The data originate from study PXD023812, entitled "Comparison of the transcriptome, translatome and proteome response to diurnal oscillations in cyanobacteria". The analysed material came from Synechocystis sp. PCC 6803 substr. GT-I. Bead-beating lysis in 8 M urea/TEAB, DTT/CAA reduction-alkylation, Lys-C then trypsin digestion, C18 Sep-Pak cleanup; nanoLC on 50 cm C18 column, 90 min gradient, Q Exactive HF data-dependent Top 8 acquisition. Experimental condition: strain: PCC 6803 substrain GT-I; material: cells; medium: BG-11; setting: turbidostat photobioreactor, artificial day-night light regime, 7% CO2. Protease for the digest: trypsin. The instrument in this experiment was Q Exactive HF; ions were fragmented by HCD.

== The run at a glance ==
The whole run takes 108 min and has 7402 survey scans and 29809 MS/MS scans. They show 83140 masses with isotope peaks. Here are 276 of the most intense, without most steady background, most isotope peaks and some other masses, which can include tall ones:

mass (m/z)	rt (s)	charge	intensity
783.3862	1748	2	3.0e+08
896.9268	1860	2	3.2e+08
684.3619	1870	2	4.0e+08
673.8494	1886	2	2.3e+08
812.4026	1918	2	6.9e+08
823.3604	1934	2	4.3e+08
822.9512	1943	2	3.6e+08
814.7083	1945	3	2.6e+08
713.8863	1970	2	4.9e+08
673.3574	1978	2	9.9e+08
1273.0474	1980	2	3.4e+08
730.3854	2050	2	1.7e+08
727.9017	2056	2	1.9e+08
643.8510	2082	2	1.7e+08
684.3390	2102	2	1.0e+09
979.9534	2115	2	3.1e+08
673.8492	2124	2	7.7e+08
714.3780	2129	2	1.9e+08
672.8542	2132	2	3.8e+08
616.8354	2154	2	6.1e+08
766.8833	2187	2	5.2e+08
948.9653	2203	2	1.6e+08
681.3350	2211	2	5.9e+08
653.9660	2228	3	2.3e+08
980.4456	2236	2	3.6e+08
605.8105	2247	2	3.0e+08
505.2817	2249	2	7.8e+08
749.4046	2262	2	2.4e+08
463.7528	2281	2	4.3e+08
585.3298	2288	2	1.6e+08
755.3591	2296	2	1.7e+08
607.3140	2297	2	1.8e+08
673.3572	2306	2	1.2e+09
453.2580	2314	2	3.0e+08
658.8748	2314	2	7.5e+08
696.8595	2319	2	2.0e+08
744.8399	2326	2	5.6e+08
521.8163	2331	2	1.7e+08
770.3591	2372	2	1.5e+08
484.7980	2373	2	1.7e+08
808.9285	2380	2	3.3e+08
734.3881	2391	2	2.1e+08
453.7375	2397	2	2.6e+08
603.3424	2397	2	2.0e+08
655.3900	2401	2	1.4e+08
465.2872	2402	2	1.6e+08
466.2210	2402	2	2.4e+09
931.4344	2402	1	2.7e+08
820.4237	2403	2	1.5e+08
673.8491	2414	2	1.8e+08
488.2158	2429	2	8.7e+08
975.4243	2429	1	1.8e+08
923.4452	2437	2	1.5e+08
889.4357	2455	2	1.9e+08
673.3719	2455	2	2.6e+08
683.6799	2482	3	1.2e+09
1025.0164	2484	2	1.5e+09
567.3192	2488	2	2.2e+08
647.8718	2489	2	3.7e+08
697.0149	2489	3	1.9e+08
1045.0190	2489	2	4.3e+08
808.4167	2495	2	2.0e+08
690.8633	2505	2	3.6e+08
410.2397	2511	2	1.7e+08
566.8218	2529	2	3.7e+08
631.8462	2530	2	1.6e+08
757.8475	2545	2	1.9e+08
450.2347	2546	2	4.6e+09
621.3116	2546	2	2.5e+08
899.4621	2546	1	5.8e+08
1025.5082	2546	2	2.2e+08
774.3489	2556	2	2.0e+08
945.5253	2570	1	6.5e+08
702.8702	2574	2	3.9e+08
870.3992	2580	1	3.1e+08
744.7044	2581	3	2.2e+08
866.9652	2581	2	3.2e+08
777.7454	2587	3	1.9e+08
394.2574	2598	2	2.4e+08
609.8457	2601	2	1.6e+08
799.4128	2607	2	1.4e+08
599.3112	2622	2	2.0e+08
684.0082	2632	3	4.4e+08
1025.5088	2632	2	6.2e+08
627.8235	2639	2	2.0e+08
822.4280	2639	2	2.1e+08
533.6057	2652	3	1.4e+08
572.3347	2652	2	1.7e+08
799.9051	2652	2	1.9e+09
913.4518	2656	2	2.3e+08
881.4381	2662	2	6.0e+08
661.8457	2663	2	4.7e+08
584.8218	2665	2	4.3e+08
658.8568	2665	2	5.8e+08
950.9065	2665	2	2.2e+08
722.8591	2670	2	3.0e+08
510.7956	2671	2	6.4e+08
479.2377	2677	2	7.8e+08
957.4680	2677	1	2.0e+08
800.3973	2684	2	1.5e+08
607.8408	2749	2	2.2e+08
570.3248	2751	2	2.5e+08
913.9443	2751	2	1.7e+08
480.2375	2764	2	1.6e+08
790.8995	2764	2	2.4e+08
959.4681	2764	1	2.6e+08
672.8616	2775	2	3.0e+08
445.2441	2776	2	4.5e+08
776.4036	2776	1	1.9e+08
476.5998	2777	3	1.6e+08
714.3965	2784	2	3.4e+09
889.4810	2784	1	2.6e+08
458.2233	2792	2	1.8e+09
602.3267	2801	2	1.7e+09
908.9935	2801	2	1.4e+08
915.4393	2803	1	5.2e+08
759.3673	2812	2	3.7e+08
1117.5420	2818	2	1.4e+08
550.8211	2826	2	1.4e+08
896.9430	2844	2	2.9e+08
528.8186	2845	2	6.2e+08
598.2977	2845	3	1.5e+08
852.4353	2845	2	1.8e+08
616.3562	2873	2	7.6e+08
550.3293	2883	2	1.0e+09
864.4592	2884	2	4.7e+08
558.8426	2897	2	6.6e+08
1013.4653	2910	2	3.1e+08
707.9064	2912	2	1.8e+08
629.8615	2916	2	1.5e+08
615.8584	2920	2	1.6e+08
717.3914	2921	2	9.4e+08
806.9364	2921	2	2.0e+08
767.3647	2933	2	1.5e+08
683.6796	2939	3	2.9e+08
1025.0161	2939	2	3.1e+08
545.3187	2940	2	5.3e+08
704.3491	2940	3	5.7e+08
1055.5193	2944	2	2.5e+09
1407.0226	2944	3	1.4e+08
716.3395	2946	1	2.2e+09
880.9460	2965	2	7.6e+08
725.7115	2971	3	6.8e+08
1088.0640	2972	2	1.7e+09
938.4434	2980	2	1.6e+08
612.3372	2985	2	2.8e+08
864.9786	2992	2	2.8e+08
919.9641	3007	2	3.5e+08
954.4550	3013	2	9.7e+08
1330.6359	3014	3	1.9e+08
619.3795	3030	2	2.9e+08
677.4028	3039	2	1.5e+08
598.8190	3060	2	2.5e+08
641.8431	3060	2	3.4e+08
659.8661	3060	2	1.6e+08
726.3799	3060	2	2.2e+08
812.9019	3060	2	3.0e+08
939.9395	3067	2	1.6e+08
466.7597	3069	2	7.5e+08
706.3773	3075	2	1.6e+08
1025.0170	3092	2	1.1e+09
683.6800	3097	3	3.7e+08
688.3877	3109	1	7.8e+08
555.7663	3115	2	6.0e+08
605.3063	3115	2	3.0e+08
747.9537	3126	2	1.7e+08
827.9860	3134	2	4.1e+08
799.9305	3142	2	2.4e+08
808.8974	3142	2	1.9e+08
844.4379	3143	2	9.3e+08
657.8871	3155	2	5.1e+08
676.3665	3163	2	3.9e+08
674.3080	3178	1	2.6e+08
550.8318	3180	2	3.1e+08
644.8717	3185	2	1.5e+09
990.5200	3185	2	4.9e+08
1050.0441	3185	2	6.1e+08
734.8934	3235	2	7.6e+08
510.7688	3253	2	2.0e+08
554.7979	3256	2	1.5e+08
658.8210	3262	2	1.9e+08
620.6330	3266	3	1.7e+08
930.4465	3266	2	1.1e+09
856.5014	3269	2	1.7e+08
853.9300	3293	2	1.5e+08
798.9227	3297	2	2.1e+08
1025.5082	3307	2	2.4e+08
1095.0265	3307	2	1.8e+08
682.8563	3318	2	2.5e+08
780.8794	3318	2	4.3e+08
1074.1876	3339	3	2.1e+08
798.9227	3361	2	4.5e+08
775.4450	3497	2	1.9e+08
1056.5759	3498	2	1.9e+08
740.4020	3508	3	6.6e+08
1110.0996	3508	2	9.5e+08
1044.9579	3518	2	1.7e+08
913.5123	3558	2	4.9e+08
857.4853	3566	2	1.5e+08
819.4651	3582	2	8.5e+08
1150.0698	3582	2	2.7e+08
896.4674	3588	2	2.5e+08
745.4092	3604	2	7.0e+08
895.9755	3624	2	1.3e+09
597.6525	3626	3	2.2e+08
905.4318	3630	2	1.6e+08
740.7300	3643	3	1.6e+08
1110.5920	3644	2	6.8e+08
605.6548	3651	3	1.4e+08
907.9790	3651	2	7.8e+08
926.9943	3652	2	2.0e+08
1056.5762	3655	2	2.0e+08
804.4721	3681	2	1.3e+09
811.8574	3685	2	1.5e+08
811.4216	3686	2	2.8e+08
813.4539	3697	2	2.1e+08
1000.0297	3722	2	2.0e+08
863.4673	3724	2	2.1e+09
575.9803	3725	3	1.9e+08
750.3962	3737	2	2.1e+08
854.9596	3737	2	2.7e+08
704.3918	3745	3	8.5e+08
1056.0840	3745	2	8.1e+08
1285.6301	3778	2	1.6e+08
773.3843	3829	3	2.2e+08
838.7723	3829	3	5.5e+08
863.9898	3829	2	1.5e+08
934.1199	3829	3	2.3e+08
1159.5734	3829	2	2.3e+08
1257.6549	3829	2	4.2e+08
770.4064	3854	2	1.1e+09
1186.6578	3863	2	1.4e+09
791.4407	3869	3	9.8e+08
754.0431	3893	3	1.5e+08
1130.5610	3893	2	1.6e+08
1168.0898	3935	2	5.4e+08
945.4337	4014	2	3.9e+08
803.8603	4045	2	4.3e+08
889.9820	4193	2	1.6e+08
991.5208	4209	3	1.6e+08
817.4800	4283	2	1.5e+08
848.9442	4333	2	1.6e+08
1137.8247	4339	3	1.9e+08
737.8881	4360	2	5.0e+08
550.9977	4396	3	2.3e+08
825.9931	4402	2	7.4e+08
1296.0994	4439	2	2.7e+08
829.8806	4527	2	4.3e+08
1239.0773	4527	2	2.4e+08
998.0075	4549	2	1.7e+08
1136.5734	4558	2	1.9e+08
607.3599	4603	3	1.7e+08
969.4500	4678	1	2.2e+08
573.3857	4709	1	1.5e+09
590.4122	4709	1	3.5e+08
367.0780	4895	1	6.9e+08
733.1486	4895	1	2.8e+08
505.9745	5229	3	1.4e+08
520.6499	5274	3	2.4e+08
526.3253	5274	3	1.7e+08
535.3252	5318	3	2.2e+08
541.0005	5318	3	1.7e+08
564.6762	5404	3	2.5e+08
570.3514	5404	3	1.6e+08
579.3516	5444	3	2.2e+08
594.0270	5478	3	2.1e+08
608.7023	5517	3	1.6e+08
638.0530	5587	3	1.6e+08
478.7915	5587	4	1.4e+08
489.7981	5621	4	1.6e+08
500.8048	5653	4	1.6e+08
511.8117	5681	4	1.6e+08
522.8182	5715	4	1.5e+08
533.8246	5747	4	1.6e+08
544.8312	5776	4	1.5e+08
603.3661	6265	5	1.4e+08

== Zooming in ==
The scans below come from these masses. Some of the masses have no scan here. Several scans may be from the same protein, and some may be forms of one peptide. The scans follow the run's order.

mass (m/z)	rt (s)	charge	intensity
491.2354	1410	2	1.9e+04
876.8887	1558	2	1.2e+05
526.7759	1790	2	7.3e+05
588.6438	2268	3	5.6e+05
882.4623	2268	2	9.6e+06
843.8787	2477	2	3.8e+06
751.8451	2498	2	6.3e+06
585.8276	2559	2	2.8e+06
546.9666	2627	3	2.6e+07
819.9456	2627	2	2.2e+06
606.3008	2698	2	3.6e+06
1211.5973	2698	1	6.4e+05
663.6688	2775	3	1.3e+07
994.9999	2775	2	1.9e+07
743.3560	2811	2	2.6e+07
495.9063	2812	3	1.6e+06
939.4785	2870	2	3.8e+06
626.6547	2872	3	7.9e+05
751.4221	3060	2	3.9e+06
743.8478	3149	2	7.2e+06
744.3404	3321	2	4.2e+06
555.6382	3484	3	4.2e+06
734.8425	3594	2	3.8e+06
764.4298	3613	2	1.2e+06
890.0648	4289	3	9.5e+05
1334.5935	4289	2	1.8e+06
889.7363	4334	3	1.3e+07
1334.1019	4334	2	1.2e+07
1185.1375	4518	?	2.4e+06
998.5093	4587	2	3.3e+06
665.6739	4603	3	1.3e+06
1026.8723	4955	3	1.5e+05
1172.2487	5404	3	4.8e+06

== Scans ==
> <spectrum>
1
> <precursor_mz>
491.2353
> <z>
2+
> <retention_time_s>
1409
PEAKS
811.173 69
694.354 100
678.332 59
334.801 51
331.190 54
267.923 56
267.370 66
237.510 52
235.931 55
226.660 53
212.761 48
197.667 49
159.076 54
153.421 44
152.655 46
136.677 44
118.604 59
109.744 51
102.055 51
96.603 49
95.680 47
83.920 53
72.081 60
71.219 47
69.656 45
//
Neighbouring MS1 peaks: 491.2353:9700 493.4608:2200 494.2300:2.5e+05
Suggested sequence: GTEGEYGIR, 90%
Interpreted peaks: 102.055 is imm(E); 159.076 is b2+; 694.354 is y6+

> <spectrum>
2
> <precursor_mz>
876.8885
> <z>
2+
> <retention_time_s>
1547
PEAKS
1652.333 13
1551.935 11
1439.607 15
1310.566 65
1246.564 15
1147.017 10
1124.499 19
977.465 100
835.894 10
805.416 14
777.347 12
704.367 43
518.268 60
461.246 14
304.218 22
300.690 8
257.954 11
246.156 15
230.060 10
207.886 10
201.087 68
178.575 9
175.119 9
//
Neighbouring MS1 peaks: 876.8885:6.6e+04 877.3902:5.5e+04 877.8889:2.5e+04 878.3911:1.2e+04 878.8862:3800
Suggested sequence: AEIEGEM[+15.9949]GDTSVGSQAR, 99%
Interpreted peaks: 175.119 is y1+; 201.087 is b2+; 246.156 is y2+; 461.246 is y4+; 518.268 is y5+; 704.367 is y7+; 805.416 is y8+; 977.465 is y10+; 1124.499 is y11+; 1246.564 is y13-CH4SO+; 1310.566 is y13+; 1439.607 is y14+

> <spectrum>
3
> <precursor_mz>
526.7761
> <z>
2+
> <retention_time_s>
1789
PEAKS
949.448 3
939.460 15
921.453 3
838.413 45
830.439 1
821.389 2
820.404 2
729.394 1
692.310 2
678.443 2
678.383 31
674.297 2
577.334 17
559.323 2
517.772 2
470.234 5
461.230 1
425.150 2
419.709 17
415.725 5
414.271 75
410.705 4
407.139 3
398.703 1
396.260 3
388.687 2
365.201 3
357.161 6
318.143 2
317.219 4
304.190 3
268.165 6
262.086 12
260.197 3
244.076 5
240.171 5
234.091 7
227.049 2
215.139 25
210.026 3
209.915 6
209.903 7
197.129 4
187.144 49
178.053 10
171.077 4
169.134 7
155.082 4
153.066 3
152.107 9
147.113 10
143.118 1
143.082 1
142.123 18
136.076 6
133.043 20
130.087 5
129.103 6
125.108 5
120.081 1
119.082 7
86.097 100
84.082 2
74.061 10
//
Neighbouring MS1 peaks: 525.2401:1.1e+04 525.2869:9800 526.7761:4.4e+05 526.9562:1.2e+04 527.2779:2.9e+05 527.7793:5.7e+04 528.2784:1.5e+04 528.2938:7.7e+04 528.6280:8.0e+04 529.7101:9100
Suggested sequence: LTC[+57.0215]TYPGIK, 99%
Interpreted peaks: 74.061 is imm(T); 84.082 is imm(K-NH3); 86.097 is imm(L/I); 129.103 is y1-H2O+; 130.087 is y1-NH3+; 133.043 is imm(C(cam)); 136.076 is imm(Y); 147.113 is y1+; 155.082 is internal-PG; 187.144 is a2+; 197.129 is b2-H2O+; 215.139 is b2+; 234.091 is internal-TC[+57.0215]-CO; 244.076 is internal-TC[+57.0215]-H2O; 260.197 is y2+; 262.086 is internal-TC[+57.0215]; 268.165 is internal-PGI; 317.219 is y3+; 318.143 is internal-YPG; 357.161 is b3-H2O+; 396.260 is y4-H2O+; 407.139 is internal-C[+57.0215]TY-H2O; 410.705 is y7-H2O++; 414.271 is y4+; 419.709 is y7++; 425.150 is internal-C[+57.0215]TY; 461.230 is y8-H2O++; 470.234 is y8++; 517.772 is p-H2O++; 577.334 is y5+; 678.383 is y6+; 820.404 is y7-H2O+; 821.389 is y7-NH3+; 838.413 is y7+; 921.453 is y8-H2O+; 939.460 is y8+

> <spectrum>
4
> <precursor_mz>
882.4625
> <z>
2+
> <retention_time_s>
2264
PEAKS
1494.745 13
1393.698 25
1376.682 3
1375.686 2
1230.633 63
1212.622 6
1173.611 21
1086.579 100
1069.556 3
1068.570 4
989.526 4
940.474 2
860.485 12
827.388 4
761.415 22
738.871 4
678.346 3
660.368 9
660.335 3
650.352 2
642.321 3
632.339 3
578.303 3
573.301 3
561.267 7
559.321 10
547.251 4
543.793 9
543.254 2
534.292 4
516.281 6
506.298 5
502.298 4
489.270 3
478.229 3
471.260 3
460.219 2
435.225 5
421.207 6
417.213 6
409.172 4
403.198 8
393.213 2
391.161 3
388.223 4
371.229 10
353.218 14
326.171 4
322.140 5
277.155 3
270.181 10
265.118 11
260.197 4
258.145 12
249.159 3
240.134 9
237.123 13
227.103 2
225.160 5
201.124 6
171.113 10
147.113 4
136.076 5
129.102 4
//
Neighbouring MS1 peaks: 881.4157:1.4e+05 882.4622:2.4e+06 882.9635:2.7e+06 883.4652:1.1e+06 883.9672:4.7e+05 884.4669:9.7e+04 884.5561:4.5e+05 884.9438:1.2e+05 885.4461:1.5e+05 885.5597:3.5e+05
Suggested sequence: IGVTYGSPEVTTGGNALK, 99%
Interpreted peaks: 129.102 is y1-H2O+; 136.076 is imm(Y); 147.113 is y1+; 171.113 is b2+; 201.124 is internal-VT; 227.103 is internal-PE; 237.123 is internal-TY-CO; 240.134 is internal-GVT-H2O; 258.145 is internal-GVT; 260.197 is y2+; 265.118 is internal-TY; 270.181 is b3+; 322.140 is internal-TYG; 326.171 is internal-PEV; 353.218 is b4-H2O+; 371.229 is b4+; 409.172 is internal-TYGS; 421.207 is internal-GVTY; 502.298 is y5+; 506.298 is a5+; 516.281 is b5-H2O+; 534.292 is b5+; 543.793 is y11++; 559.321 is y6+; 573.301 is b6-H2O+; 578.303 is y12-H2O++; 650.352 is a7+; 660.335 is b7-H2O+; 660.368 is y7+; 678.346 is b7+; 738.871 is y15-H2O++; 761.415 is y8+; 860.485 is y9+; 989.526 is y10+; 1068.570 is y11-H2O+; 1069.556 is y11-NH3+; 1086.579 is y11+; 1173.611 is y12+; 1212.622 is y13-H2O+; 1230.633 is y13+; 1375.686 is y14-H2O+; 1376.682 is y14-NH3+; 1393.698 is y14+; 1494.745 is y15+

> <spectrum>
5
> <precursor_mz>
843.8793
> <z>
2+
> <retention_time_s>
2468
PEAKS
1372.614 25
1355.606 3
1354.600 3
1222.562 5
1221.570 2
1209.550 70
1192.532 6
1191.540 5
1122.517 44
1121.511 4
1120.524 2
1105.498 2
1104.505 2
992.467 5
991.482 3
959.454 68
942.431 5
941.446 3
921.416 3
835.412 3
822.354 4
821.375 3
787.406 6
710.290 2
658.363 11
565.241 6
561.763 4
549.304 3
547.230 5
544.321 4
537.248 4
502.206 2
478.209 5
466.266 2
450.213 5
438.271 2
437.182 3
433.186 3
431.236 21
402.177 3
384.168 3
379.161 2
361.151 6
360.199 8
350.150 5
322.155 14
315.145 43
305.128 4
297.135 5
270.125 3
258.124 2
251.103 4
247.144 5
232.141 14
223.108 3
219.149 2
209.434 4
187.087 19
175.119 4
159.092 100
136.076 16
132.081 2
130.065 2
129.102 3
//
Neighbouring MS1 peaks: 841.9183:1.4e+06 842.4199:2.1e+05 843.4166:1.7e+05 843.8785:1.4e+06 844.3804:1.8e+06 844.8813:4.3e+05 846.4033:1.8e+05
Suggested sequence: GAWYSYN[+0.9840]GENIAQGR, 95%
Interpreted peaks: 136.076 is imm(Y); 159.092 is imm(W); 175.119 is y1+; 223.108 is internal-YS-CO; 232.141 is y2+; 251.103 is internal-YS; 258.124 is internal-AW; 297.135 is b3-H2O+; 315.145 is b3+; 322.155 is internal-WY-CO; 350.150 is internal-WY; 360.199 is y3+; 431.236 is y4+; 437.182 is internal-WYS; 450.213 is a4+; 478.209 is b4+; 537.248 is a5+; 544.321 is y5+; 547.230 is b5-H2O+; 561.763 is y10++; 565.241 is b5+; 658.363 is y6+; 710.290 is b6-H2O+; 787.406 is y7+; 941.446 is y9-H2O+; 942.431 is y9-NH3+; 959.454 is y9+; 1104.505 is y10-H2O+; 1105.498 is y10-NH3+; 1122.517 is y10+; 1191.540 is y11-H2O+; 1192.532 is y11-NH3+; 1209.550 is y11+; 1354.600 is y12-H2O+; 1355.606 is y12-H2O+ isotope; 1372.614 is y12+

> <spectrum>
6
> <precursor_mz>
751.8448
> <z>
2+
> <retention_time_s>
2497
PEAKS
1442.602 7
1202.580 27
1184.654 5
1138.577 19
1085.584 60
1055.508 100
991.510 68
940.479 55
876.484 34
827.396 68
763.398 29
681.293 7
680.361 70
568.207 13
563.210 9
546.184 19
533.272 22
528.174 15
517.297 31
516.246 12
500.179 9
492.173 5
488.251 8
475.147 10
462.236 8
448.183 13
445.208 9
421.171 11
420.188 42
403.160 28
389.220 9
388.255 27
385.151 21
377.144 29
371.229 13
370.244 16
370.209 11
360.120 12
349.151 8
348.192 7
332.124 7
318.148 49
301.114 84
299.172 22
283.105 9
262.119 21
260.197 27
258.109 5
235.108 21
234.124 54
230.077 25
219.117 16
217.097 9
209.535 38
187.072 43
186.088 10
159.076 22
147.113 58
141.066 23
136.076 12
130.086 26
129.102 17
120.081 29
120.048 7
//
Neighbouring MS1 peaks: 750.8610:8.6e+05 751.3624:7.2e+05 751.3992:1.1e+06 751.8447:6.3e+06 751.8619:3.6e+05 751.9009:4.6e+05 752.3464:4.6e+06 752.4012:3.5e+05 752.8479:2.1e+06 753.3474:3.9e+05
Suggested sequence: AN[+0.9840]NFDLM[+15.9949]YEQIK, 95%
Interpreted peaks: 120.081 is imm(F); 129.102 is y1-H2O+; 130.086 is y1-NH3+; 136.076 is imm(Y); 147.113 is y1+; 159.076 is a2+; 187.072 is b2+; 230.077 is internal-N[+0.9840]N; 234.124 is internal-NF-CO; 258.109 is internal-EQ; 260.197 is y2+; 262.119 is internal-NF; 283.105 is b3-H2O+; 301.114 is b3+; 370.244 is y3-H2O+; 371.229 is y3-NH3+; 377.144 is internal-N[+0.9840]NF; 388.255 is y3+; 403.160 is internal-YEQ-H2O; 420.188 is a4+; 421.171 is internal-YEQ; 448.183 is b4+; 492.173 is internal-N[+0.9840]NFD; 517.297 is y4+; 546.184 is b5-NH3+; 563.210 is b5+; 568.207 is internal-M[+15.9949]YEQ; 680.361 is y5+; 763.398 is y6-CH4SO+; 827.396 is y6+; 876.484 is y7-CH4SO+; 940.479 is y7+; 991.510 is y8-CH4SO+; 1055.508 is y8+; 1138.577 is y9-CH4SO+; 1202.580 is y9+

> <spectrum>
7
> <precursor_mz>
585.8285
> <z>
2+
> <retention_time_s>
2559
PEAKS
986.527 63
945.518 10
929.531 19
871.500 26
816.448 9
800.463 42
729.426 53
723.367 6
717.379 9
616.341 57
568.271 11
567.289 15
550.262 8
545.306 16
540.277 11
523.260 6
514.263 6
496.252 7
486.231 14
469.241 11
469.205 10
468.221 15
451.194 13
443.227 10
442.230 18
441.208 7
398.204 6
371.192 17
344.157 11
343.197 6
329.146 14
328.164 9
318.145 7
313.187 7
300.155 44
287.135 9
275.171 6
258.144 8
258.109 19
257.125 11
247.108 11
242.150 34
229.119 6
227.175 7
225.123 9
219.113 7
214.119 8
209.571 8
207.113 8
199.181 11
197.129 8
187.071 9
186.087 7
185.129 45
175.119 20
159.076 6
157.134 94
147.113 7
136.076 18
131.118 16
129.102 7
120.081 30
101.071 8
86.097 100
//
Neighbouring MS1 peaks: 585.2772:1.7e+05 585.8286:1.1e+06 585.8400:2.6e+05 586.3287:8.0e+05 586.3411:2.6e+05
Suggested sequence: ALN[+0.9840]AALAQIER, 99%
Interpreted peaks: 86.097 is imm(L/I); 101.071 is imm(Q); 157.134 is a2+; 159.076 is internal-N[+0.9840]A-CO; 175.119 is y1+; 185.129 is b2+; 187.071 is internal-N[+0.9840]A; 229.119 is internal-LN[+0.9840]; 242.150 is internal-QI; 258.109 is internal-N[+0.9840]AA; 287.135 is y2-NH3+; 300.155 is b3+; 313.187 is internal-LAQ; 343.197 is a4+; 371.192 is b4+; 442.230 is b5+; 545.306 is y4+; 616.341 is y5+; 729.426 is y6+; 800.463 is y7+; 871.500 is y8+; 986.527 is y9+

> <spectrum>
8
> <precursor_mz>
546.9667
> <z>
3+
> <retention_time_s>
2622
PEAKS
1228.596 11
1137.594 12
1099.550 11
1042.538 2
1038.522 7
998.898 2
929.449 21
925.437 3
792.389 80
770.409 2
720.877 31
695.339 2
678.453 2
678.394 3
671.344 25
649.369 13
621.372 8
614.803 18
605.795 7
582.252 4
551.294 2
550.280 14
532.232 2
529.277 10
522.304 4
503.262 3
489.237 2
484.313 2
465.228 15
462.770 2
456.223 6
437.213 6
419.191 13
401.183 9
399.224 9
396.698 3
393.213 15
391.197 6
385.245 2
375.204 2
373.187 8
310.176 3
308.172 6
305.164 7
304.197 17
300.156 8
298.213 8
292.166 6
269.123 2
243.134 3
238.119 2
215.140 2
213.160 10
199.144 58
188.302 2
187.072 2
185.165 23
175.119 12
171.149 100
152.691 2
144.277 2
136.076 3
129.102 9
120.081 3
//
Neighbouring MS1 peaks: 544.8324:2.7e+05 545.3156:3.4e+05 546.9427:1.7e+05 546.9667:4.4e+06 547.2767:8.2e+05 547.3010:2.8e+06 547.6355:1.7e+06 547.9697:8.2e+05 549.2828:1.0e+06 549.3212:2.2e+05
Suggested sequence: VVVIEGLHPLYDER, 99%
Interpreted peaks: 136.076 is imm(Y); 171.149 is a2+; 175.119 is y1+; 185.165 is internal-VI-CO; 187.072 is internal-EG; 199.144 is b2+; 213.160 is internal-VI; 215.140 is internal-IE-CO; 243.134 is internal-IE; 298.213 is b3+; 300.156 is internal-IEG; 308.172 is internal-GLH; 396.698 is y6++; 399.224 is internal-VIEG; 401.183 is y3-H2O+; 419.191 is y3+; 437.213 is internal-EGLH; 456.223 is y7-H2O++; 465.228 is y7++; 489.237 is internal-PLYD; 550.280 is y9++; 582.252 is y4+; 605.795 is y10-H2O++; 614.803 is y10++; 671.344 is y11++; 695.339 is y5+; 720.877 is y12++; 770.409 is y13++; 792.389 is y6+; 929.449 is y7+; 1042.538 is y8+; 1099.550 is y9+; 1228.596 is y10+

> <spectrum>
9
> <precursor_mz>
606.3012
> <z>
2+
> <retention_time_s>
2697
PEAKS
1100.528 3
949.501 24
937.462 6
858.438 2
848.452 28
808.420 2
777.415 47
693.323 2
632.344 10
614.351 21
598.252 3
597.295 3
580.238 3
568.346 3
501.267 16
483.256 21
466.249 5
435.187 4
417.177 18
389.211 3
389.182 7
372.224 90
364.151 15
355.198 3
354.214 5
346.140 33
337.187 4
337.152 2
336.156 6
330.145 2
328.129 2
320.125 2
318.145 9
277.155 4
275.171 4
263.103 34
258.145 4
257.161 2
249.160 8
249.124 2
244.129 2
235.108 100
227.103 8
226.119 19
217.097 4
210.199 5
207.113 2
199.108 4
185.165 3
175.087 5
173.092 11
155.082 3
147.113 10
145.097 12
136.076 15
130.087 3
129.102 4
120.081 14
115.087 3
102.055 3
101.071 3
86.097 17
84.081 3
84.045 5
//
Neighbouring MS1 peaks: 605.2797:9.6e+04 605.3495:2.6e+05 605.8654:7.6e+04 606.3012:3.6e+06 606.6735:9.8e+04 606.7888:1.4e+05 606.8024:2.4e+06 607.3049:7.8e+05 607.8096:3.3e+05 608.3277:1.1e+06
Suggested sequence: DFTAYIEPQK, 99%
Interpreted peaks: 84.045 is imm(E-H2O); 84.081 is imm(K-NH3); 86.097 is imm(L/I); 101.071 is imm(Q); 102.055 is imm(E); 120.081 is imm(F); 129.102 is y1-H2O+; 130.087 is y1-NH3+; 136.076 is imm(Y); 145.097 is internal-TA-CO; 147.113 is y1+; 155.082 is internal-TA-H2O; 173.092 is internal-TA; 199.108 is internal-EP-CO; 226.119 is internal-PQ; 227.103 is internal-EP; 235.108 is a2+; 249.124 is internal-FT; 249.160 is internal-YI-CO; 257.161 is y2-H2O+; 258.145 is y2-NH3+; 263.103 is b2+; 275.171 is y2+; 277.155 is internal-YI; 336.156 is a3+; 346.140 is b3-H2O+; 354.214 is y3-H2O+; 355.198 is y3-NH3+; 364.151 is b3+; 372.224 is y3+; 389.211 is y6++; 417.177 is b4-H2O+; 435.187 is b4+; 466.249 is y8-H2O++; 483.256 is y4-H2O+; 501.267 is y4+; 580.238 is b5-H2O+; 597.295 is p-H2O++; 598.252 is b5+; 614.351 is y5+; 693.323 is b6-H2O+; 777.415 is y6+; 848.452 is y7+; 949.501 is y8+

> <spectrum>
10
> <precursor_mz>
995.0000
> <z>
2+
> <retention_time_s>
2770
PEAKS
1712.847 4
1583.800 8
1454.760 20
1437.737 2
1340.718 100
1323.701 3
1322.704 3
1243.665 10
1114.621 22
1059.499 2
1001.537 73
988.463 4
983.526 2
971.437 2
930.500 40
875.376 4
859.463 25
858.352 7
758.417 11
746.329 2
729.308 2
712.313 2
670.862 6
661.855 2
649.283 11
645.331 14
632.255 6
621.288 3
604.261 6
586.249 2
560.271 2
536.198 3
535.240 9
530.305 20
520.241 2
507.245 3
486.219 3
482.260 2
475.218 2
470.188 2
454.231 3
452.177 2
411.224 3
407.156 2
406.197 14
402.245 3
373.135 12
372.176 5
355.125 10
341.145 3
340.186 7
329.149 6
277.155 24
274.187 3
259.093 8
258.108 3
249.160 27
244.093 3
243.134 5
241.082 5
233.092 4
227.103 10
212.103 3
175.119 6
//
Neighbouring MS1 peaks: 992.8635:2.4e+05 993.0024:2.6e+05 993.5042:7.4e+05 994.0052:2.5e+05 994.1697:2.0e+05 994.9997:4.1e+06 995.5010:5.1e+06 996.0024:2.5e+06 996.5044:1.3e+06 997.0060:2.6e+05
Suggested sequence: YLEENPEIAATIDQQVR, 99%
Interpreted peaks: 175.119 is y1+; 212.103 is internal-NP; 227.103 is internal-PE; 241.082 is internal-EE-H2O; 243.134 is internal-LE; 244.093 is internal-EN; 249.160 is a2+; 259.093 is internal-EE; 274.187 is y2+; 277.155 is b2+; 340.186 is internal-PEI; 341.145 is internal-ENP; 355.125 is internal-EEN-H2O; 372.176 is internal-LEE; 373.135 is internal-EEN; 402.245 is y3+; 406.197 is b3+; 411.224 is internal-PEIA; 454.231 is internal-NPEI; 470.188 is internal-EENP; 482.260 is internal-PEIAA; 486.219 is internal-LEEN; 507.245 is a4+; 530.305 is y4+; 535.240 is b4+; 621.288 is a5+; 632.255 is b5-NH3+; 645.331 is y5+; 649.283 is b5+; 661.855 is y12-H2O++; 670.862 is y12++; 729.308 is b6-NH3+; 746.329 is b6+; 758.417 is y6+; 858.352 is b7-NH3+; 859.463 is y7+; 875.376 is b7+; 930.500 is y8+; 971.437 is b8-NH3+; 983.526 is y9-H2O+; 988.463 is b8+; 1001.537 is y9+; 1059.499 is b9+; 1114.621 is y10+; 1243.665 is y11+; 1322.704 is y12-H2O+; 1323.701 is y12-NH3+; 1340.718 is y12+; 1437.737 is y13-NH3+; 1454.760 is y13+; 1583.800 is y14+; 1712.847 is y15+

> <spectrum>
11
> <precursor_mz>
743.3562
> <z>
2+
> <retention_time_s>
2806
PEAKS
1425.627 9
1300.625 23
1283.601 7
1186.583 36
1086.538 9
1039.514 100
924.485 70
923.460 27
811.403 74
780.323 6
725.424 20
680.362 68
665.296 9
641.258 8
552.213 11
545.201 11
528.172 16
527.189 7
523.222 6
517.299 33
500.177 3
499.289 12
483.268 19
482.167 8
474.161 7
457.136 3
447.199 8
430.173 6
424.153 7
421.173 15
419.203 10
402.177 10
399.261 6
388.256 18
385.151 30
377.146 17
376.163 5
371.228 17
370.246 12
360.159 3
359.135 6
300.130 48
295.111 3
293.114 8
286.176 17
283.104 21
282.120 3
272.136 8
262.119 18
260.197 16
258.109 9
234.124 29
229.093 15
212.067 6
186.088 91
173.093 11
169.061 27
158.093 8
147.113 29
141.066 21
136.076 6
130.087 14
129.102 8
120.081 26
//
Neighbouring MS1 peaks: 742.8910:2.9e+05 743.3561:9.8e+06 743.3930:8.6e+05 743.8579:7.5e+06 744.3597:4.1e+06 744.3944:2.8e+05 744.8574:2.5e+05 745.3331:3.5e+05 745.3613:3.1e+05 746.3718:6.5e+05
Against scan 6, this peptide measures about 16.98 Da lighter. Shared peaks include scan 6's y1+, y2+, y3+, y4+ and y5+.
Suggested sequence: ANNFDLMYEQIK, 99%
Interpreted peaks: 120.081 is imm(F); 129.102 is y1-H2O+; 130.087 is y1-NH3+; 136.076 is imm(Y); 147.113 is y1+; 158.093 is a2+; 169.061 is b2-NH3+; 186.088 is b2+; 229.093 is internal-NN; 234.124 is internal-NF-CO; 258.109 is internal-EQ; 260.197 is y2+; 262.119 is internal-NF; 272.136 is a3+; 282.120 is b3-H2O+; 283.104 is b3-NH3+; 293.114 is internal-YE; 295.111 is internal-MY; 300.130 is b3+; 360.159 is internal-DLM; 370.246 is y3-H2O+; 371.228 is y3-NH3+; 376.163 is internal-NNF; 377.146 is internal-NFD; 388.256 is y3+; 419.203 is a4+; 421.173 is internal-YEQ; 424.153 is internal-MYE; 430.173 is b4-NH3+; 447.199 is b4+; 499.289 is y4-H2O+; 517.299 is y4+; 523.222 is internal-DLMY; 545.201 is b5-NH3+; 552.213 is internal-MYEQ; 680.362 is y5+; 811.403 is y6+; 924.485 is y7+; 1039.514 is y8+; 1186.583 is y9+; 1283.601 is y10-NH3+; 1300.625 is y10+

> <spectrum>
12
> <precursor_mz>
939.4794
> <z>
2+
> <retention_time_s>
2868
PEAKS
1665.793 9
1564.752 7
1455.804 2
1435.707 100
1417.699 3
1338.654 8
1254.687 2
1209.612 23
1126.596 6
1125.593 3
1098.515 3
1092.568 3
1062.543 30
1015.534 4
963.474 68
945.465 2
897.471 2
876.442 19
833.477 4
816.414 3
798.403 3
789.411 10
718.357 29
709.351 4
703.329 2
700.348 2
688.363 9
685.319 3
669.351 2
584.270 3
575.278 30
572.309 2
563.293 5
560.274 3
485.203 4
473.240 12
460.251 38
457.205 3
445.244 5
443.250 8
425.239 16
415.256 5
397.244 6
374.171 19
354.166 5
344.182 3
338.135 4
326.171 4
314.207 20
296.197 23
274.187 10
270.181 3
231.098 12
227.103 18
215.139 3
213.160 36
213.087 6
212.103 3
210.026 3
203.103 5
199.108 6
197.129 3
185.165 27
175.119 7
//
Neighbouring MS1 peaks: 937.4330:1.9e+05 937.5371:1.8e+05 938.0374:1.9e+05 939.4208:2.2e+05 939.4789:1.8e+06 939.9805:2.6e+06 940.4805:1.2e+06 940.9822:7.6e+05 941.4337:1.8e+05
Suggested sequence: VLTEPEFVSSTIN[+0.9840]GEVR, 99%
Interpreted peaks: 175.119 is y1+; 185.165 is a2+; 197.129 is internal-LT-H2O; 199.108 is internal-EP-CO; 203.103 is internal-TE-CO; 213.087 is internal-TE-H2O; 213.160 is b2+; 215.139 is internal-LT; 227.103 is internal-EP; 231.098 is internal-TE; 274.187 is y2+; 296.197 is b3-H2O+; 314.207 is b3+; 326.171 is internal-LTE-H2O; 344.182 is internal-LTE; 374.171 is internal-PEF; 415.256 is a4+; 425.239 is b4-H2O+; 443.250 is b4+; 460.251 is y4+; 473.240 is y9-H2O++; 560.274 is internal-PEFVS; 575.278 is y5+; 669.351 is b6+; 688.363 is y6+; 709.351 is y13-H2O++; 718.357 is y13++; 789.411 is y7+; 798.403 is b7-H2O+; 816.414 is b7+; 876.442 is y8+; 897.471 is b8-H2O+; 945.465 is y9-H2O+; 963.474 is y9+; 1062.543 is y10+; 1209.612 is y11+; 1338.654 is y12+; 1417.699 is y13-H2O+; 1435.707 is y13+; 1564.752 is y14+; 1665.793 is y15+

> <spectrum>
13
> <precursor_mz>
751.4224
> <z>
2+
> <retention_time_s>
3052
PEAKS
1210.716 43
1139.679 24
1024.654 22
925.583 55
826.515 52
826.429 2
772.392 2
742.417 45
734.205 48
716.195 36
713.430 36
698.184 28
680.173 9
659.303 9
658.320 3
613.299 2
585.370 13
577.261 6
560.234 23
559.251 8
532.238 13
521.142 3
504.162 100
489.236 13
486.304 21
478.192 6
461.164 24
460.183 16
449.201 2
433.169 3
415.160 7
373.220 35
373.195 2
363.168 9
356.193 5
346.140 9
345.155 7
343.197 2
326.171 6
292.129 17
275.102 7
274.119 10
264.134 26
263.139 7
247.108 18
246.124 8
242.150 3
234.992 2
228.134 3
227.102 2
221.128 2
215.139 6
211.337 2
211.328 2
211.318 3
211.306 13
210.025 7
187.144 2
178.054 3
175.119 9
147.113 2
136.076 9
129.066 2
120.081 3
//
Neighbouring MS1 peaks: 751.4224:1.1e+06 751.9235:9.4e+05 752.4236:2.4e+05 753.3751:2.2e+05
Suggested sequence: QYADVVIQVLPTR, 99%
Interpreted peaks: 136.076 is imm(Y); 175.119 is y1+; 228.134 is internal-QV; 242.150 is internal-IQ; 264.134 is a2+; 274.119 is b2-H2O+; 275.102 is b2-NH3+; 292.129 is b2+; 345.155 is b3-H2O+; 346.140 is b3-NH3+; 356.193 is y3-NH3+; 363.168 is b3+; 373.220 is y3+; 449.201 is internal-YADV; 460.183 is b4-H2O+; 461.164 is b4-NH3+; 478.192 is b4+; 486.304 is y4+; 559.251 is b5-H2O+; 560.234 is b5-NH3+; 577.261 is b5+; 585.370 is y5+; 658.320 is b6-H2O+; 659.303 is b6-NH3+; 713.430 is y6+; 742.417 is p-H2O++; 772.392 is b7-NH3+; 826.515 is y7+; 925.583 is y8+; 1024.654 is y9+; 1139.679 is y10+; 1210.716 is y11+

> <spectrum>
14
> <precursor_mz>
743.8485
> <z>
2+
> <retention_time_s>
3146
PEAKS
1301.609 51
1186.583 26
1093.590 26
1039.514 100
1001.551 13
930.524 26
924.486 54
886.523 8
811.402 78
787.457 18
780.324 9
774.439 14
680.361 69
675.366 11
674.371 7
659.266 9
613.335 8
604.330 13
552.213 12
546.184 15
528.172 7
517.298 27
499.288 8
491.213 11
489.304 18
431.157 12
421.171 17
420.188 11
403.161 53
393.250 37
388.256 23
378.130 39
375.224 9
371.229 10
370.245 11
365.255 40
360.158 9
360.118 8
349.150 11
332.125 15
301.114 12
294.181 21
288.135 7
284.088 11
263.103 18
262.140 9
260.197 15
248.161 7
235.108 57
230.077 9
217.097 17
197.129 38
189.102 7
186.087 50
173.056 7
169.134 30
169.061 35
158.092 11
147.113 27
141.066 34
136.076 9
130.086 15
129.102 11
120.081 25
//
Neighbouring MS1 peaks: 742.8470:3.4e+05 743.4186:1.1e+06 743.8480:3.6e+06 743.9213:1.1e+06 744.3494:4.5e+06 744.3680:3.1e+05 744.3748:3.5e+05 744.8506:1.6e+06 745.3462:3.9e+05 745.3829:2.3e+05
Relative to scan 11, the neutral mass is about 0.98 Da heavier. Recurring here: scan 11's y2+, y3+, y4+, y5+, y6+, y7+, y8+ and y9+. Shifted by that mass: that scan's b3+ to 301.114, y10+ to 1301.609.
Suggested sequence: ANN[+0.9840]FDLMYEQIK, 99%
Interpreted peaks: 120.081 is imm(F); 129.102 is y1-H2O+; 130.086 is y1-NH3+; 136.076 is imm(Y); 147.113 is y1+; 158.092 is a2+; 169.061 is b2-NH3+; 186.087 is b2+; 230.077 is internal-NN[+0.9840]; 235.108 is internal-N[+0.9840]F-CO; 260.197 is y2+; 263.103 is internal-N[+0.9840]F; 284.088 is b3-NH3+; 301.114 is b3+; 360.158 is internal-DLM; 370.245 is y3-H2O+; 371.229 is y3-NH3+; 378.130 is internal-N[+0.9840]FD; 388.256 is y3+; 403.161 is internal-YEQ-H2O; 421.171 is internal-YEQ; 431.157 is b4-NH3+; 491.213 is internal-N[+0.9840]FDL; 499.288 is y4-H2O+; 517.298 is y4+; 546.184 is b5-NH3+; 552.213 is internal-MYEQ; 659.266 is b6-NH3+; 680.361 is y5+; 811.402 is y6+; 924.486 is y7+; 1039.514 is y8+; 1186.583 is y9+; 1301.609 is y10+

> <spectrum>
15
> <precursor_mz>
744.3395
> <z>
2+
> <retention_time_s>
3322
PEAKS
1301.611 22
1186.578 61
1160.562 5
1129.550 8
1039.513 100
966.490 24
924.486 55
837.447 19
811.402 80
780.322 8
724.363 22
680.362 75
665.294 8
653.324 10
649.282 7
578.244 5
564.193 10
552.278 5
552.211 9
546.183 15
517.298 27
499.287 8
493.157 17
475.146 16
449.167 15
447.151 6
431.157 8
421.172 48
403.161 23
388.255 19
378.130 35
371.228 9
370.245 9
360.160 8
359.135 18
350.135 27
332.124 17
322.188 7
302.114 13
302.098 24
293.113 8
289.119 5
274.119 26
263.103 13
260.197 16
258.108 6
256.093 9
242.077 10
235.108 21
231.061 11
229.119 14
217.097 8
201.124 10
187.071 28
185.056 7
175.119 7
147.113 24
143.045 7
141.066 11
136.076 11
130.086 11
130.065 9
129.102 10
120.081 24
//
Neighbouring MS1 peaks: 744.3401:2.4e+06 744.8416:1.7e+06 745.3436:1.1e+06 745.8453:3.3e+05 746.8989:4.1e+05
Against scan 14, this peptide measures about 0.98 Da heavier. The peaks in common include that scan's y3+, y4+, y5+, y6+, y7+, y8+, y9+ and y10+. Moved by the same mass: that scan's b2+ to 187.071, b3+ to 302.098.
Suggested sequence: AN[+0.9840]N[+0.9840]FDLMYEQIK, 95%
Interpreted peaks: 120.081 is imm(F); 129.102 is y1-H2O+; 130.086 is y1-NH3+; 136.076 is imm(Y); 147.113 is y1+; 187.071 is b2+; 201.124 is internal-DL-CO; 229.119 is internal-DL; 231.061 is internal-N[+0.9840]N[+0.9840]; 235.108 is internal-N[+0.9840]F-CO; 258.108 is internal-EQ; 260.197 is y2+; 263.103 is internal-N[+0.9840]F; 293.113 is internal-YE; 302.098 is b3+; 360.160 is internal-DLM; 370.245 is y3-H2O+; 371.228 is y3-NH3+; 378.130 is internal-N[+0.9840]N[+0.9840]F; 388.255 is y3+; 421.172 is a4+; 431.157 is b4-H2O+; 449.167 is b4+; 493.157 is internal-N[+0.9840]N[+0.9840]FD; 499.287 is y4-H2O+; 517.298 is y4+; 546.183 is b5-H2O+; 552.211 is internal-MYEQ; 564.193 is b5+; 680.362 is y5+; 811.402 is y6+; 924.486 is y7+; 1039.513 is y8+; 1186.578 is y9+; 1301.611 is y10+

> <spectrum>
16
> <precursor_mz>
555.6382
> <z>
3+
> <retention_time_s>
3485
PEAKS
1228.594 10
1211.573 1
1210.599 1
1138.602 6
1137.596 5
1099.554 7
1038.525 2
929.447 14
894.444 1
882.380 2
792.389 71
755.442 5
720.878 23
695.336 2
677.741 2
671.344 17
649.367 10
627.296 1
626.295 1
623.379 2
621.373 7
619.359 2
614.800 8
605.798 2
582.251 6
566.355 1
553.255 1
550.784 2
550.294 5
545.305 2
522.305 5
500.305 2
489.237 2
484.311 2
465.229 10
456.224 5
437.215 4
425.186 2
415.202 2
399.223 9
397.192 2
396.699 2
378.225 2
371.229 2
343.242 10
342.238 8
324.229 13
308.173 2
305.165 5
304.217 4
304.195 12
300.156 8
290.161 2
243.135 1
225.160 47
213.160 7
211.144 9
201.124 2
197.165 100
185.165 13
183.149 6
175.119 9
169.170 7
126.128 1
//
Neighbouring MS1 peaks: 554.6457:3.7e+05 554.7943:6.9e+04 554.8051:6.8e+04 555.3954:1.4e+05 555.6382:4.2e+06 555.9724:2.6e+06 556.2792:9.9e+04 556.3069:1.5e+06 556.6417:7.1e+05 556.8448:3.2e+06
Against scan 8, the neutral mass is about 26.01 Da heavier. Recurring here: scan 8's y6++, y7+, y7++, y9+, y10+, y10++, y11++ and y12++. Moved by the same mass: scan 8's b2+ to 225.160, b3+ to 324.229.
Suggested sequence: [+26.0157]-VVVIEGLHPLYDER, 85% / something else, 15%
Interpreted peaks: 175.119 is y1+; 183.149 is internal-PL-CO; 185.165 is internal-VI-CO; 197.165 is a2+; 211.144 is internal-PL; 213.160 is internal-VI; 225.160 is b2+; 243.135 is internal-IE; 300.156 is internal-IEG; 308.173 is internal-GLH; 324.229 is b3+; 396.699 is y6++; 399.223 is internal-VIEG; 437.215 is internal-EGLH; 456.224 is y7-H2O++; 465.229 is y7++; 489.237 is internal-PLYD; 566.355 is b5+; 582.251 is y4+; 605.798 is y10-H2O++; 614.800 is y10++; 623.379 is b6+; 671.344 is y11++; 695.336 is y5+; 720.878 is y12++; 792.389 is y6+; 929.447 is y7+; 1099.554 is y9+; 1211.573 is y10-NH3+; 1228.594 is y10+

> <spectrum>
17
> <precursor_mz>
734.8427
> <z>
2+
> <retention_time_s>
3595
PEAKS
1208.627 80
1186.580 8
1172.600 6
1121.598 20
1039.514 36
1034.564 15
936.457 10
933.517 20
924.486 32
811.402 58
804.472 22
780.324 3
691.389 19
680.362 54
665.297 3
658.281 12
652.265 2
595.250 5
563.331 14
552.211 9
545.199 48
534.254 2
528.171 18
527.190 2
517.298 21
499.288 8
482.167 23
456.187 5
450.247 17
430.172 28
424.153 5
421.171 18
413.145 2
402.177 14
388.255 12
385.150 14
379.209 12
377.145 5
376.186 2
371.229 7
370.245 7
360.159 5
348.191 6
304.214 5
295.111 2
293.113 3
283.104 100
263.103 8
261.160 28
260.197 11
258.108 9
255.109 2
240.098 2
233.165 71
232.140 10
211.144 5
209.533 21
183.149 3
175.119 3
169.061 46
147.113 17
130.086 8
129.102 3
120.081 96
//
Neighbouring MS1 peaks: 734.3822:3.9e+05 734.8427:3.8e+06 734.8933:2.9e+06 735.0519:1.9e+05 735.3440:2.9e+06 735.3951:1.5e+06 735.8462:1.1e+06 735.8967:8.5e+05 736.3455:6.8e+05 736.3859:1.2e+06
Compared with scan 11, this peptide measures about 17.03 Da lighter. The peaks in common include that scan's y2+, y3+, y4+, y5+, y6+, y7+, y8+ and y9+. Moved by the same mass: that scan's b2+ to 169.061, b3+ to 283.104, b4+ to 430.172.
Suggested sequence: AN[-17.0265]NFDLMYEQIK, 70% / something else, 30%
Interpreted peaks: 120.081 is imm(F); 129.102 is y1-H2O+; 130.086 is y1-NH3+; 147.113 is y1+; 169.061 is b2+; 240.098 is internal-EQ-H2O; 255.109 is a3+; 258.108 is internal-EQ; 260.197 is y2+; 263.103 is internal-FD; 283.104 is b3+; 293.113 is internal-YE; 295.111 is internal-MY; 360.159 is internal-DLM; 370.245 is y3-H2O+; 371.229 is y3-NH3+; 376.186 is internal-FDL; 377.145 is internal-NFD; 388.255 is y3+; 402.177 is a4+; 413.145 is b4-NH3+; 421.171 is internal-YEQ; 424.153 is internal-MYE; 430.172 is b4+; 499.288 is y4-H2O+; 517.298 is y4+; 527.190 is b5-H2O+; 528.171 is b5-NH3+; 534.254 is internal-YEQI; 545.199 is b5+; 552.211 is internal-MYEQ; 658.281 is b6+; 680.362 is y5+; 811.402 is y6+; 924.486 is y7+; 1039.514 is y8+; 1186.580 is y9+

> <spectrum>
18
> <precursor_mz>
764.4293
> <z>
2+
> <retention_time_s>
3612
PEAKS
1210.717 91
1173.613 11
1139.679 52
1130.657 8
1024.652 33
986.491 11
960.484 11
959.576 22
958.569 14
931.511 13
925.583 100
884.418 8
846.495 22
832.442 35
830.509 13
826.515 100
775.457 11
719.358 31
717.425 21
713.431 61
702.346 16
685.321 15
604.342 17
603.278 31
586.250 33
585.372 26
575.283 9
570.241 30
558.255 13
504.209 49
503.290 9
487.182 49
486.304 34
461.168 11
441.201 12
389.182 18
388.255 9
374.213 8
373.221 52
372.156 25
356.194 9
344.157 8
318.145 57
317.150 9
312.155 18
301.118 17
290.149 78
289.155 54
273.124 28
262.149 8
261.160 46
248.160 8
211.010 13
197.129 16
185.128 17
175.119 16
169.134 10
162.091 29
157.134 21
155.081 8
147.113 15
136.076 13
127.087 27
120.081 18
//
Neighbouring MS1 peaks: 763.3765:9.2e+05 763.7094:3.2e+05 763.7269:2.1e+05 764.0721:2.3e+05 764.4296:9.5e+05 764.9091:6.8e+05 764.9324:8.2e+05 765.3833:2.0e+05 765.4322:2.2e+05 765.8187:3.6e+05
Against scan 13, this peptide measures about 26.01 Da heavier. Shared peaks include that scan's y4+, y5+, y6+, y7+, y8+, y9+, y10+ and y11+. Moved by the same mass: scan 13's b2+ to 318.145, b3+ to 389.182, b4+ to 504.209, b5+ to 603.278.
Suggested sequence: [+26.0157]-QYADVVIQVLPTR, 85% / something else, 15%
Interpreted peaks: 127.087 is a1+; 136.076 is imm(Y); 155.081 is b1+; 175.119 is y1+; 290.149 is a2+; 301.118 is b2-NH3+; 318.145 is b2+; 356.194 is y3-NH3+; 372.156 is b3-NH3+; 373.221 is y3+; 389.182 is b3+; 486.304 is y4+; 487.182 is b4-NH3+; 504.209 is b4+; 575.283 is a5+; 585.372 is y5+; 586.250 is b5-NH3+; 603.278 is b5+; 685.321 is b6-NH3+; 702.346 is b6+; 713.431 is y6+; 826.515 is y7+; 925.583 is y8+; 1024.652 is y9+; 1139.679 is y10+; 1210.717 is y11+

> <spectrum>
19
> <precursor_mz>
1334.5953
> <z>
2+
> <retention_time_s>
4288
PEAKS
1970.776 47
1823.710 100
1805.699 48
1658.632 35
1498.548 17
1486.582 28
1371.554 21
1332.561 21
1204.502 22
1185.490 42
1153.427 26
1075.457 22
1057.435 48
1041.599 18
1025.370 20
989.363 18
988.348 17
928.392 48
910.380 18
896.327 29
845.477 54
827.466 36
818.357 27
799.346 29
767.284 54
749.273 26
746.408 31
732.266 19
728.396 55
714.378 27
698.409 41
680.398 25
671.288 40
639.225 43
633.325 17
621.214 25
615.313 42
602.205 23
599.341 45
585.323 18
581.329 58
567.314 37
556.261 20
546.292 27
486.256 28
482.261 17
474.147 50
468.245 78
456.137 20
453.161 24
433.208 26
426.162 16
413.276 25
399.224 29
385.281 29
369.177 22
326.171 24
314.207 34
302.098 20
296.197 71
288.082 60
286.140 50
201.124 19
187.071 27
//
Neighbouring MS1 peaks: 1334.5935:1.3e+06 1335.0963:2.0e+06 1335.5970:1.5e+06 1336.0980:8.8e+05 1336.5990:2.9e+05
Suggested sequence: LSLVN[+0.9840]AVFPVETEDGAEEQGEDGDF, 98%
Interpreted peaks: 187.071 is internal-N[+0.9840]A; 201.124 is b2+; 286.140 is internal-VN[+0.9840]A; 288.082 is internal-DGD; 296.197 is b3-H2O+; 302.098 is internal-EDG; 314.207 is b3+; 326.171 is internal-PVE; 385.281 is a4+; 399.224 is internal-LVN[+0.9840]A; 413.276 is b4+; 433.208 is internal-N[+0.9840]AVF; 453.161 is y4+; 556.261 is internal-PVETE; 581.329 is b6-H2O+; 599.341 is b6+; 621.214 is y6-H2O+; 639.225 is y6+; 671.288 is internal-PVETED; 680.398 is b7-H2O+; 698.409 is b7+; 749.273 is y7-H2O+; 767.284 is y7+; 827.466 is b8-H2O+; 845.477 is b8+; 896.327 is y8+; 1025.370 is y9+; 1041.599 is b10+; 1153.427 is y11+; 1498.548 is y14+; 1805.699 is y17-H2O+; 1823.710 is y17+; 1970.776 is y18+

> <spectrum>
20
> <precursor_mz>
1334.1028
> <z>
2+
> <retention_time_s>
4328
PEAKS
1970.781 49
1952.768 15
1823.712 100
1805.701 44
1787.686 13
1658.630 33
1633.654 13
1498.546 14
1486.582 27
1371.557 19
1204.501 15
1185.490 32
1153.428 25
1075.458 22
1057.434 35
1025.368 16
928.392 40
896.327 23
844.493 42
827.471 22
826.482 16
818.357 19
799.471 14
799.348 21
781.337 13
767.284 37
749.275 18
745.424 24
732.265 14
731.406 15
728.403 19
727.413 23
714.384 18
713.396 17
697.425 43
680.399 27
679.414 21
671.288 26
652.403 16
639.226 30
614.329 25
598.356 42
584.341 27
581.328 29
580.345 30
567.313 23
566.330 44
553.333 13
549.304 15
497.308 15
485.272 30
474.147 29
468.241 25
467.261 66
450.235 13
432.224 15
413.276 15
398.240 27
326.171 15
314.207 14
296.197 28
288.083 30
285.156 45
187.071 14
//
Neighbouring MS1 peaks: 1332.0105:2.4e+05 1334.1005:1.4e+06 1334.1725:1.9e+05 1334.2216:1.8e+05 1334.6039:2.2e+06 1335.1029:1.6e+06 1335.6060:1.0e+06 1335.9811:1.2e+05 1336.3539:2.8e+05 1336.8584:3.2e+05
Against scan 19, the neutral mass is about 0.99 Da lighter. The peaks in common include scan 19's y6+, y7+, y8+, y9+, y11+, y14+, y17+ and y18+. Shifted by that mass: that scan's b6+ to 598.356, b7+ to 697.425, b8+ to 844.493.
Suggested sequence: LSLVNAVFPVETEDGAEEQGEDGDF, 90%
Interpreted peaks: 187.071 is internal-GE; 285.156 is internal-VNA; 288.083 is internal-DGD; 296.197 is b3-H2O+; 314.207 is b3+; 326.171 is internal-PVE; 398.240 is internal-LVNA; 413.276 is b4+; 432.224 is internal-NAVF; 580.345 is b6-H2O+; 581.328 is b6-NH3+; 598.356 is b6+; 639.226 is y6+; 671.288 is internal-PVETED; 679.414 is b7-H2O+; 680.399 is b7-NH3+; 697.425 is b7+; 749.275 is y7-H2O+; 767.284 is y7+; 826.482 is b8-H2O+; 827.471 is b8-NH3+; 844.493 is b8+; 896.327 is y8+; 1025.368 is y9+; 1153.428 is y11+; 1498.546 is y14+; 1805.701 is y17-H2O+; 1823.712 is y17+; 1952.768 is y18-H2O+; 1970.781 is y18+

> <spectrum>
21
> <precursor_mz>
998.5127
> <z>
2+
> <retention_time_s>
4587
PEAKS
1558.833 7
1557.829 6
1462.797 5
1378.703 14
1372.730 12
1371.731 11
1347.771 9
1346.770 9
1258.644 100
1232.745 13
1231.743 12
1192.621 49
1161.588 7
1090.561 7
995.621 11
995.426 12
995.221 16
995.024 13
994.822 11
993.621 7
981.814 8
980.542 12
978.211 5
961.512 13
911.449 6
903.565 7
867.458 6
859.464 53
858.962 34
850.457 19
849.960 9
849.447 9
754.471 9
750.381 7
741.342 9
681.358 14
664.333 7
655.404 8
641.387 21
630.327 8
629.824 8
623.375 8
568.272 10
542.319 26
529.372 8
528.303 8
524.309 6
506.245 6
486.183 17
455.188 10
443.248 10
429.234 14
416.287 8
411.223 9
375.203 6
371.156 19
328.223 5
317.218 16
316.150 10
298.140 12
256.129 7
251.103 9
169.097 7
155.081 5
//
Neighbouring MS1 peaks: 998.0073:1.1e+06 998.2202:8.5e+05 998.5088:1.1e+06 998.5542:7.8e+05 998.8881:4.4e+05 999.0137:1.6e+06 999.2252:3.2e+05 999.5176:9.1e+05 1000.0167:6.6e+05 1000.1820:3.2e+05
Suggested sequence: DYPGTDN[+0.9840]GTGLFQVLVGLK isolated at M+1, 80% / something else, 20%
Interpreted peaks: 251.103 is a2+; 317.218 is y3+; 416.287 is y4+; 529.372 is y5+; 849.960 is y17-H2O++; 850.457 is y17-NH3++; 858.962 is y17++; 859.464 is y17++ isotope; 903.565 is y8+; 1231.743 is y12+; 1232.745 is y12+ isotope; 1346.770 is y13+; 1347.771 is y13+ isotope

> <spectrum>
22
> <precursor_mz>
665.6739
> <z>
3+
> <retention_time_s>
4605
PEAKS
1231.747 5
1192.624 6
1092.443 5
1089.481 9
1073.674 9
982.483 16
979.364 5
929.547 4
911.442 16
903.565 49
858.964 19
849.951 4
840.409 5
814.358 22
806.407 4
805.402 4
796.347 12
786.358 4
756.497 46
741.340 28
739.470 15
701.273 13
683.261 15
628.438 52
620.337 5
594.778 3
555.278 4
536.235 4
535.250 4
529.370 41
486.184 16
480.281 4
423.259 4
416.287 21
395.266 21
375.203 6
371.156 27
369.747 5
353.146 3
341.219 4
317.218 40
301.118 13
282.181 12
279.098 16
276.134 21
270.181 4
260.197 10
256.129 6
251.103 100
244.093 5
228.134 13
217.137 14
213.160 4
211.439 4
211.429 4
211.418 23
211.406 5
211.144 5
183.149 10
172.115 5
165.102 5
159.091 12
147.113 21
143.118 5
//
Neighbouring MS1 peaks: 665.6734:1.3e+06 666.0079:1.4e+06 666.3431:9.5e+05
Suggested sequence: DYPGTDN[+0.9840]GTGLFQVLVGLK, 90%
Interpreted peaks: 147.113 is y1+; 213.160 is internal-VL; 228.134 is internal-QV; 251.103 is a2+; 256.129 is internal-PGT; 260.197 is y2+; 270.181 is internal-LVG; 276.134 is internal-FQ; 279.098 is b2+; 317.218 is y3+; 341.219 is internal-QVL; 371.156 is internal-PGTD; 375.203 is internal-FQV; 416.287 is y4+; 486.184 is internal-PGTDN[+0.9840]; 529.370 is y5+; 628.438 is y6+; 739.470 is y7-NH3+; 756.497 is y7+; 849.951 is y17-H2O++; 858.964 is y17++; 903.565 is y8+; 979.364 is b10+; 1073.674 is y10+; 1092.443 is b11+; 1231.747 is y12+

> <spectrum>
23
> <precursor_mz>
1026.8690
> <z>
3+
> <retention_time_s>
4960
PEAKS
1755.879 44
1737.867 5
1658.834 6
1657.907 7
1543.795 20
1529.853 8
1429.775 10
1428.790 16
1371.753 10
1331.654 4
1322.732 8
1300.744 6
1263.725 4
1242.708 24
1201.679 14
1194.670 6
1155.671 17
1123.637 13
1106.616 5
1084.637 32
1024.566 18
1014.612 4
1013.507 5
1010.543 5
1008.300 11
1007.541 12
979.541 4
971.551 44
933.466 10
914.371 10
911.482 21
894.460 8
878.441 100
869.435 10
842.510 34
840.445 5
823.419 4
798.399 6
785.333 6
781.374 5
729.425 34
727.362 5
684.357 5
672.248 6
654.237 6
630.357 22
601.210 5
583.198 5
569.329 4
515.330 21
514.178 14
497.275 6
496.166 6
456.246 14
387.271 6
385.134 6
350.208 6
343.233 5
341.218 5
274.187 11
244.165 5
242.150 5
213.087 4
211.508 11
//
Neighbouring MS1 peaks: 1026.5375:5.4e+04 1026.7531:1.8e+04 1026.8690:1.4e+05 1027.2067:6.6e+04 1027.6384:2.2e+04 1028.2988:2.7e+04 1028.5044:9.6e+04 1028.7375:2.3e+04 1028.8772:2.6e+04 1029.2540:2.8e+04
Suggested sequence: ALGVDIDNLLVAQPDN[+0.9840]GESALEIVDQLVR isolated at M+1, 90%
Interpreted peaks: 213.087 is internal-PD; 242.150 is b3+; 274.187 is y2+; 341.218 is b4+; 385.134 is internal-PDN[+0.9840]G; 387.271 is y3+; 456.246 is b5+; 514.178 is internal-PDN[+0.9840]GE; 515.330 is y4+; 569.329 is b6+; 601.210 is internal-PDN[+0.9840]GES; 630.357 is y5+; 684.357 is b7+; 729.425 is y6+; 781.374 is b8-NH3+; 798.399 is b8+; 842.510 is y7+; 869.435 is y16-H2O++; 878.441 is y16++; 894.460 is b9-NH3+; 911.482 is b9+; 933.466 is y17-H2O++; 971.551 is y8+; 1007.541 is b10-NH3+; 1024.566 is b10+; 1084.637 is y9+; 1106.616 is b11-NH3+; 1123.637 is b11+; 1155.671 is y10+; 1194.670 is b12+; 1242.708 is y11+; 1322.732 is b13+; 1371.753 is y12+; 1543.795 is y14+; 1658.834 is y15+; 1737.867 is y16-H2O+; 1755.879 is y16+

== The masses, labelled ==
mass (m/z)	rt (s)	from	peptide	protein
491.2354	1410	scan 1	GTEGEYGIR	recA
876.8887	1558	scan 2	AEIEGEM[+15.9949]GDTSVGSQAR	recA
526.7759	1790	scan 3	LTC[+57.0215]TYPGIK	prk
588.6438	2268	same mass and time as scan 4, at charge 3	IGVTYGSPEVTTGGNALK	recA
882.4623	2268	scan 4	IGVTYGSPEVTTGGNALK	recA
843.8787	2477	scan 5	GAWYSYN[+0.9840]GENIAQGR	recA
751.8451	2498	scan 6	AN[+0.9840]NFDLM[+15.9949]YEQIK	prk
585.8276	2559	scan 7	ALN[+0.9840]AALAQIER	recA
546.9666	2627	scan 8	VVVIEGLHPLYDER	prk
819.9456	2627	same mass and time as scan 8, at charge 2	VVVIEGLHPLYDER	prk
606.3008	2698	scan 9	DFTAYIEPQK	prk
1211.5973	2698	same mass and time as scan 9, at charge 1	DFTAYIEPQK	prk
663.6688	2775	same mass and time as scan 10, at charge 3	YLEENPEIAATIDQQVR	recA
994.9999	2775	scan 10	YLEENPEIAATIDQQVR	recA
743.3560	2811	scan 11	ANNFDLMYEQIK	prk
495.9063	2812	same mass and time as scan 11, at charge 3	ANNFDLMYEQIK	prk
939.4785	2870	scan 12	VLTEPEFVSSTIN[+0.9840]GEVR	Sll0606 protein (Q55723)
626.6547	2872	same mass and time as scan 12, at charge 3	VLTEPEFVSSTIN[+0.9840]GEVR	Sll0606 protein (Q55723)
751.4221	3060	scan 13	QYADVVIQVLPTR	prk
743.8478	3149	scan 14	ANN[+0.9840]FDLMYEQIK	prk
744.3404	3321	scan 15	AN[+0.9840]N[+0.9840]FDLMYEQIK	prk
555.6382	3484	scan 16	[+26.0157]-VVVIEGLHPLYDER	prk
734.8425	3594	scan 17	AN[-17.0265]NFDLMYEQIK (uncertain)	prk, if the peptide is right
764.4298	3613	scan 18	[+26.0157]-QYADVVIQVLPTR	prk
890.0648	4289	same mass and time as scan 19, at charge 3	LSLVN[+0.9840]AVFPVETEDGAEEQGEDGDF	recA
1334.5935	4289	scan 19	LSLVN[+0.9840]AVFPVETEDGAEEQGEDGDF	recA
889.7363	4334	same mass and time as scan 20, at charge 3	LSLVNAVFPVETEDGAEEQGEDGDF	recA
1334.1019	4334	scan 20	LSLVNAVFPVETEDGAEEQGEDGDF	recA
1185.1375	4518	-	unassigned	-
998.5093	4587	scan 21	DYPGTDN[+0.9840]GTGLFQVLVGLK isolated at M+1 (uncertain)	prk, if the peptide is right
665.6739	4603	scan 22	DYPGTDN[+0.9840]GTGLFQVLVGLK	prk
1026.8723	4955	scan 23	ALGVDIDNLLVAQPDN[+0.9840]GESALEIVDQLVR isolated at M+1	recA
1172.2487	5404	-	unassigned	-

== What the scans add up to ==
- Scans 1, 2, 4, 5, 7, 10, 19, 20 and 23: 8 peptides of Protein RecA (recA, P74737). These scans cover residues 12-22, 108-136, 155-171, 201-218, 236-244, 291-305, 311-327 and 330-354 of its 354 residues.
- Scans 3, 6, 8, 9, 11, 13, 14, 15, 16, 18 and 22: 6 peptides of Phosphoribulokinase (prk, P37101). These scans cover residues 65-76, 107-120, 167-189, 233-241 and 296-314 of its 332 residues. Scans 17 and 21 may belong here too.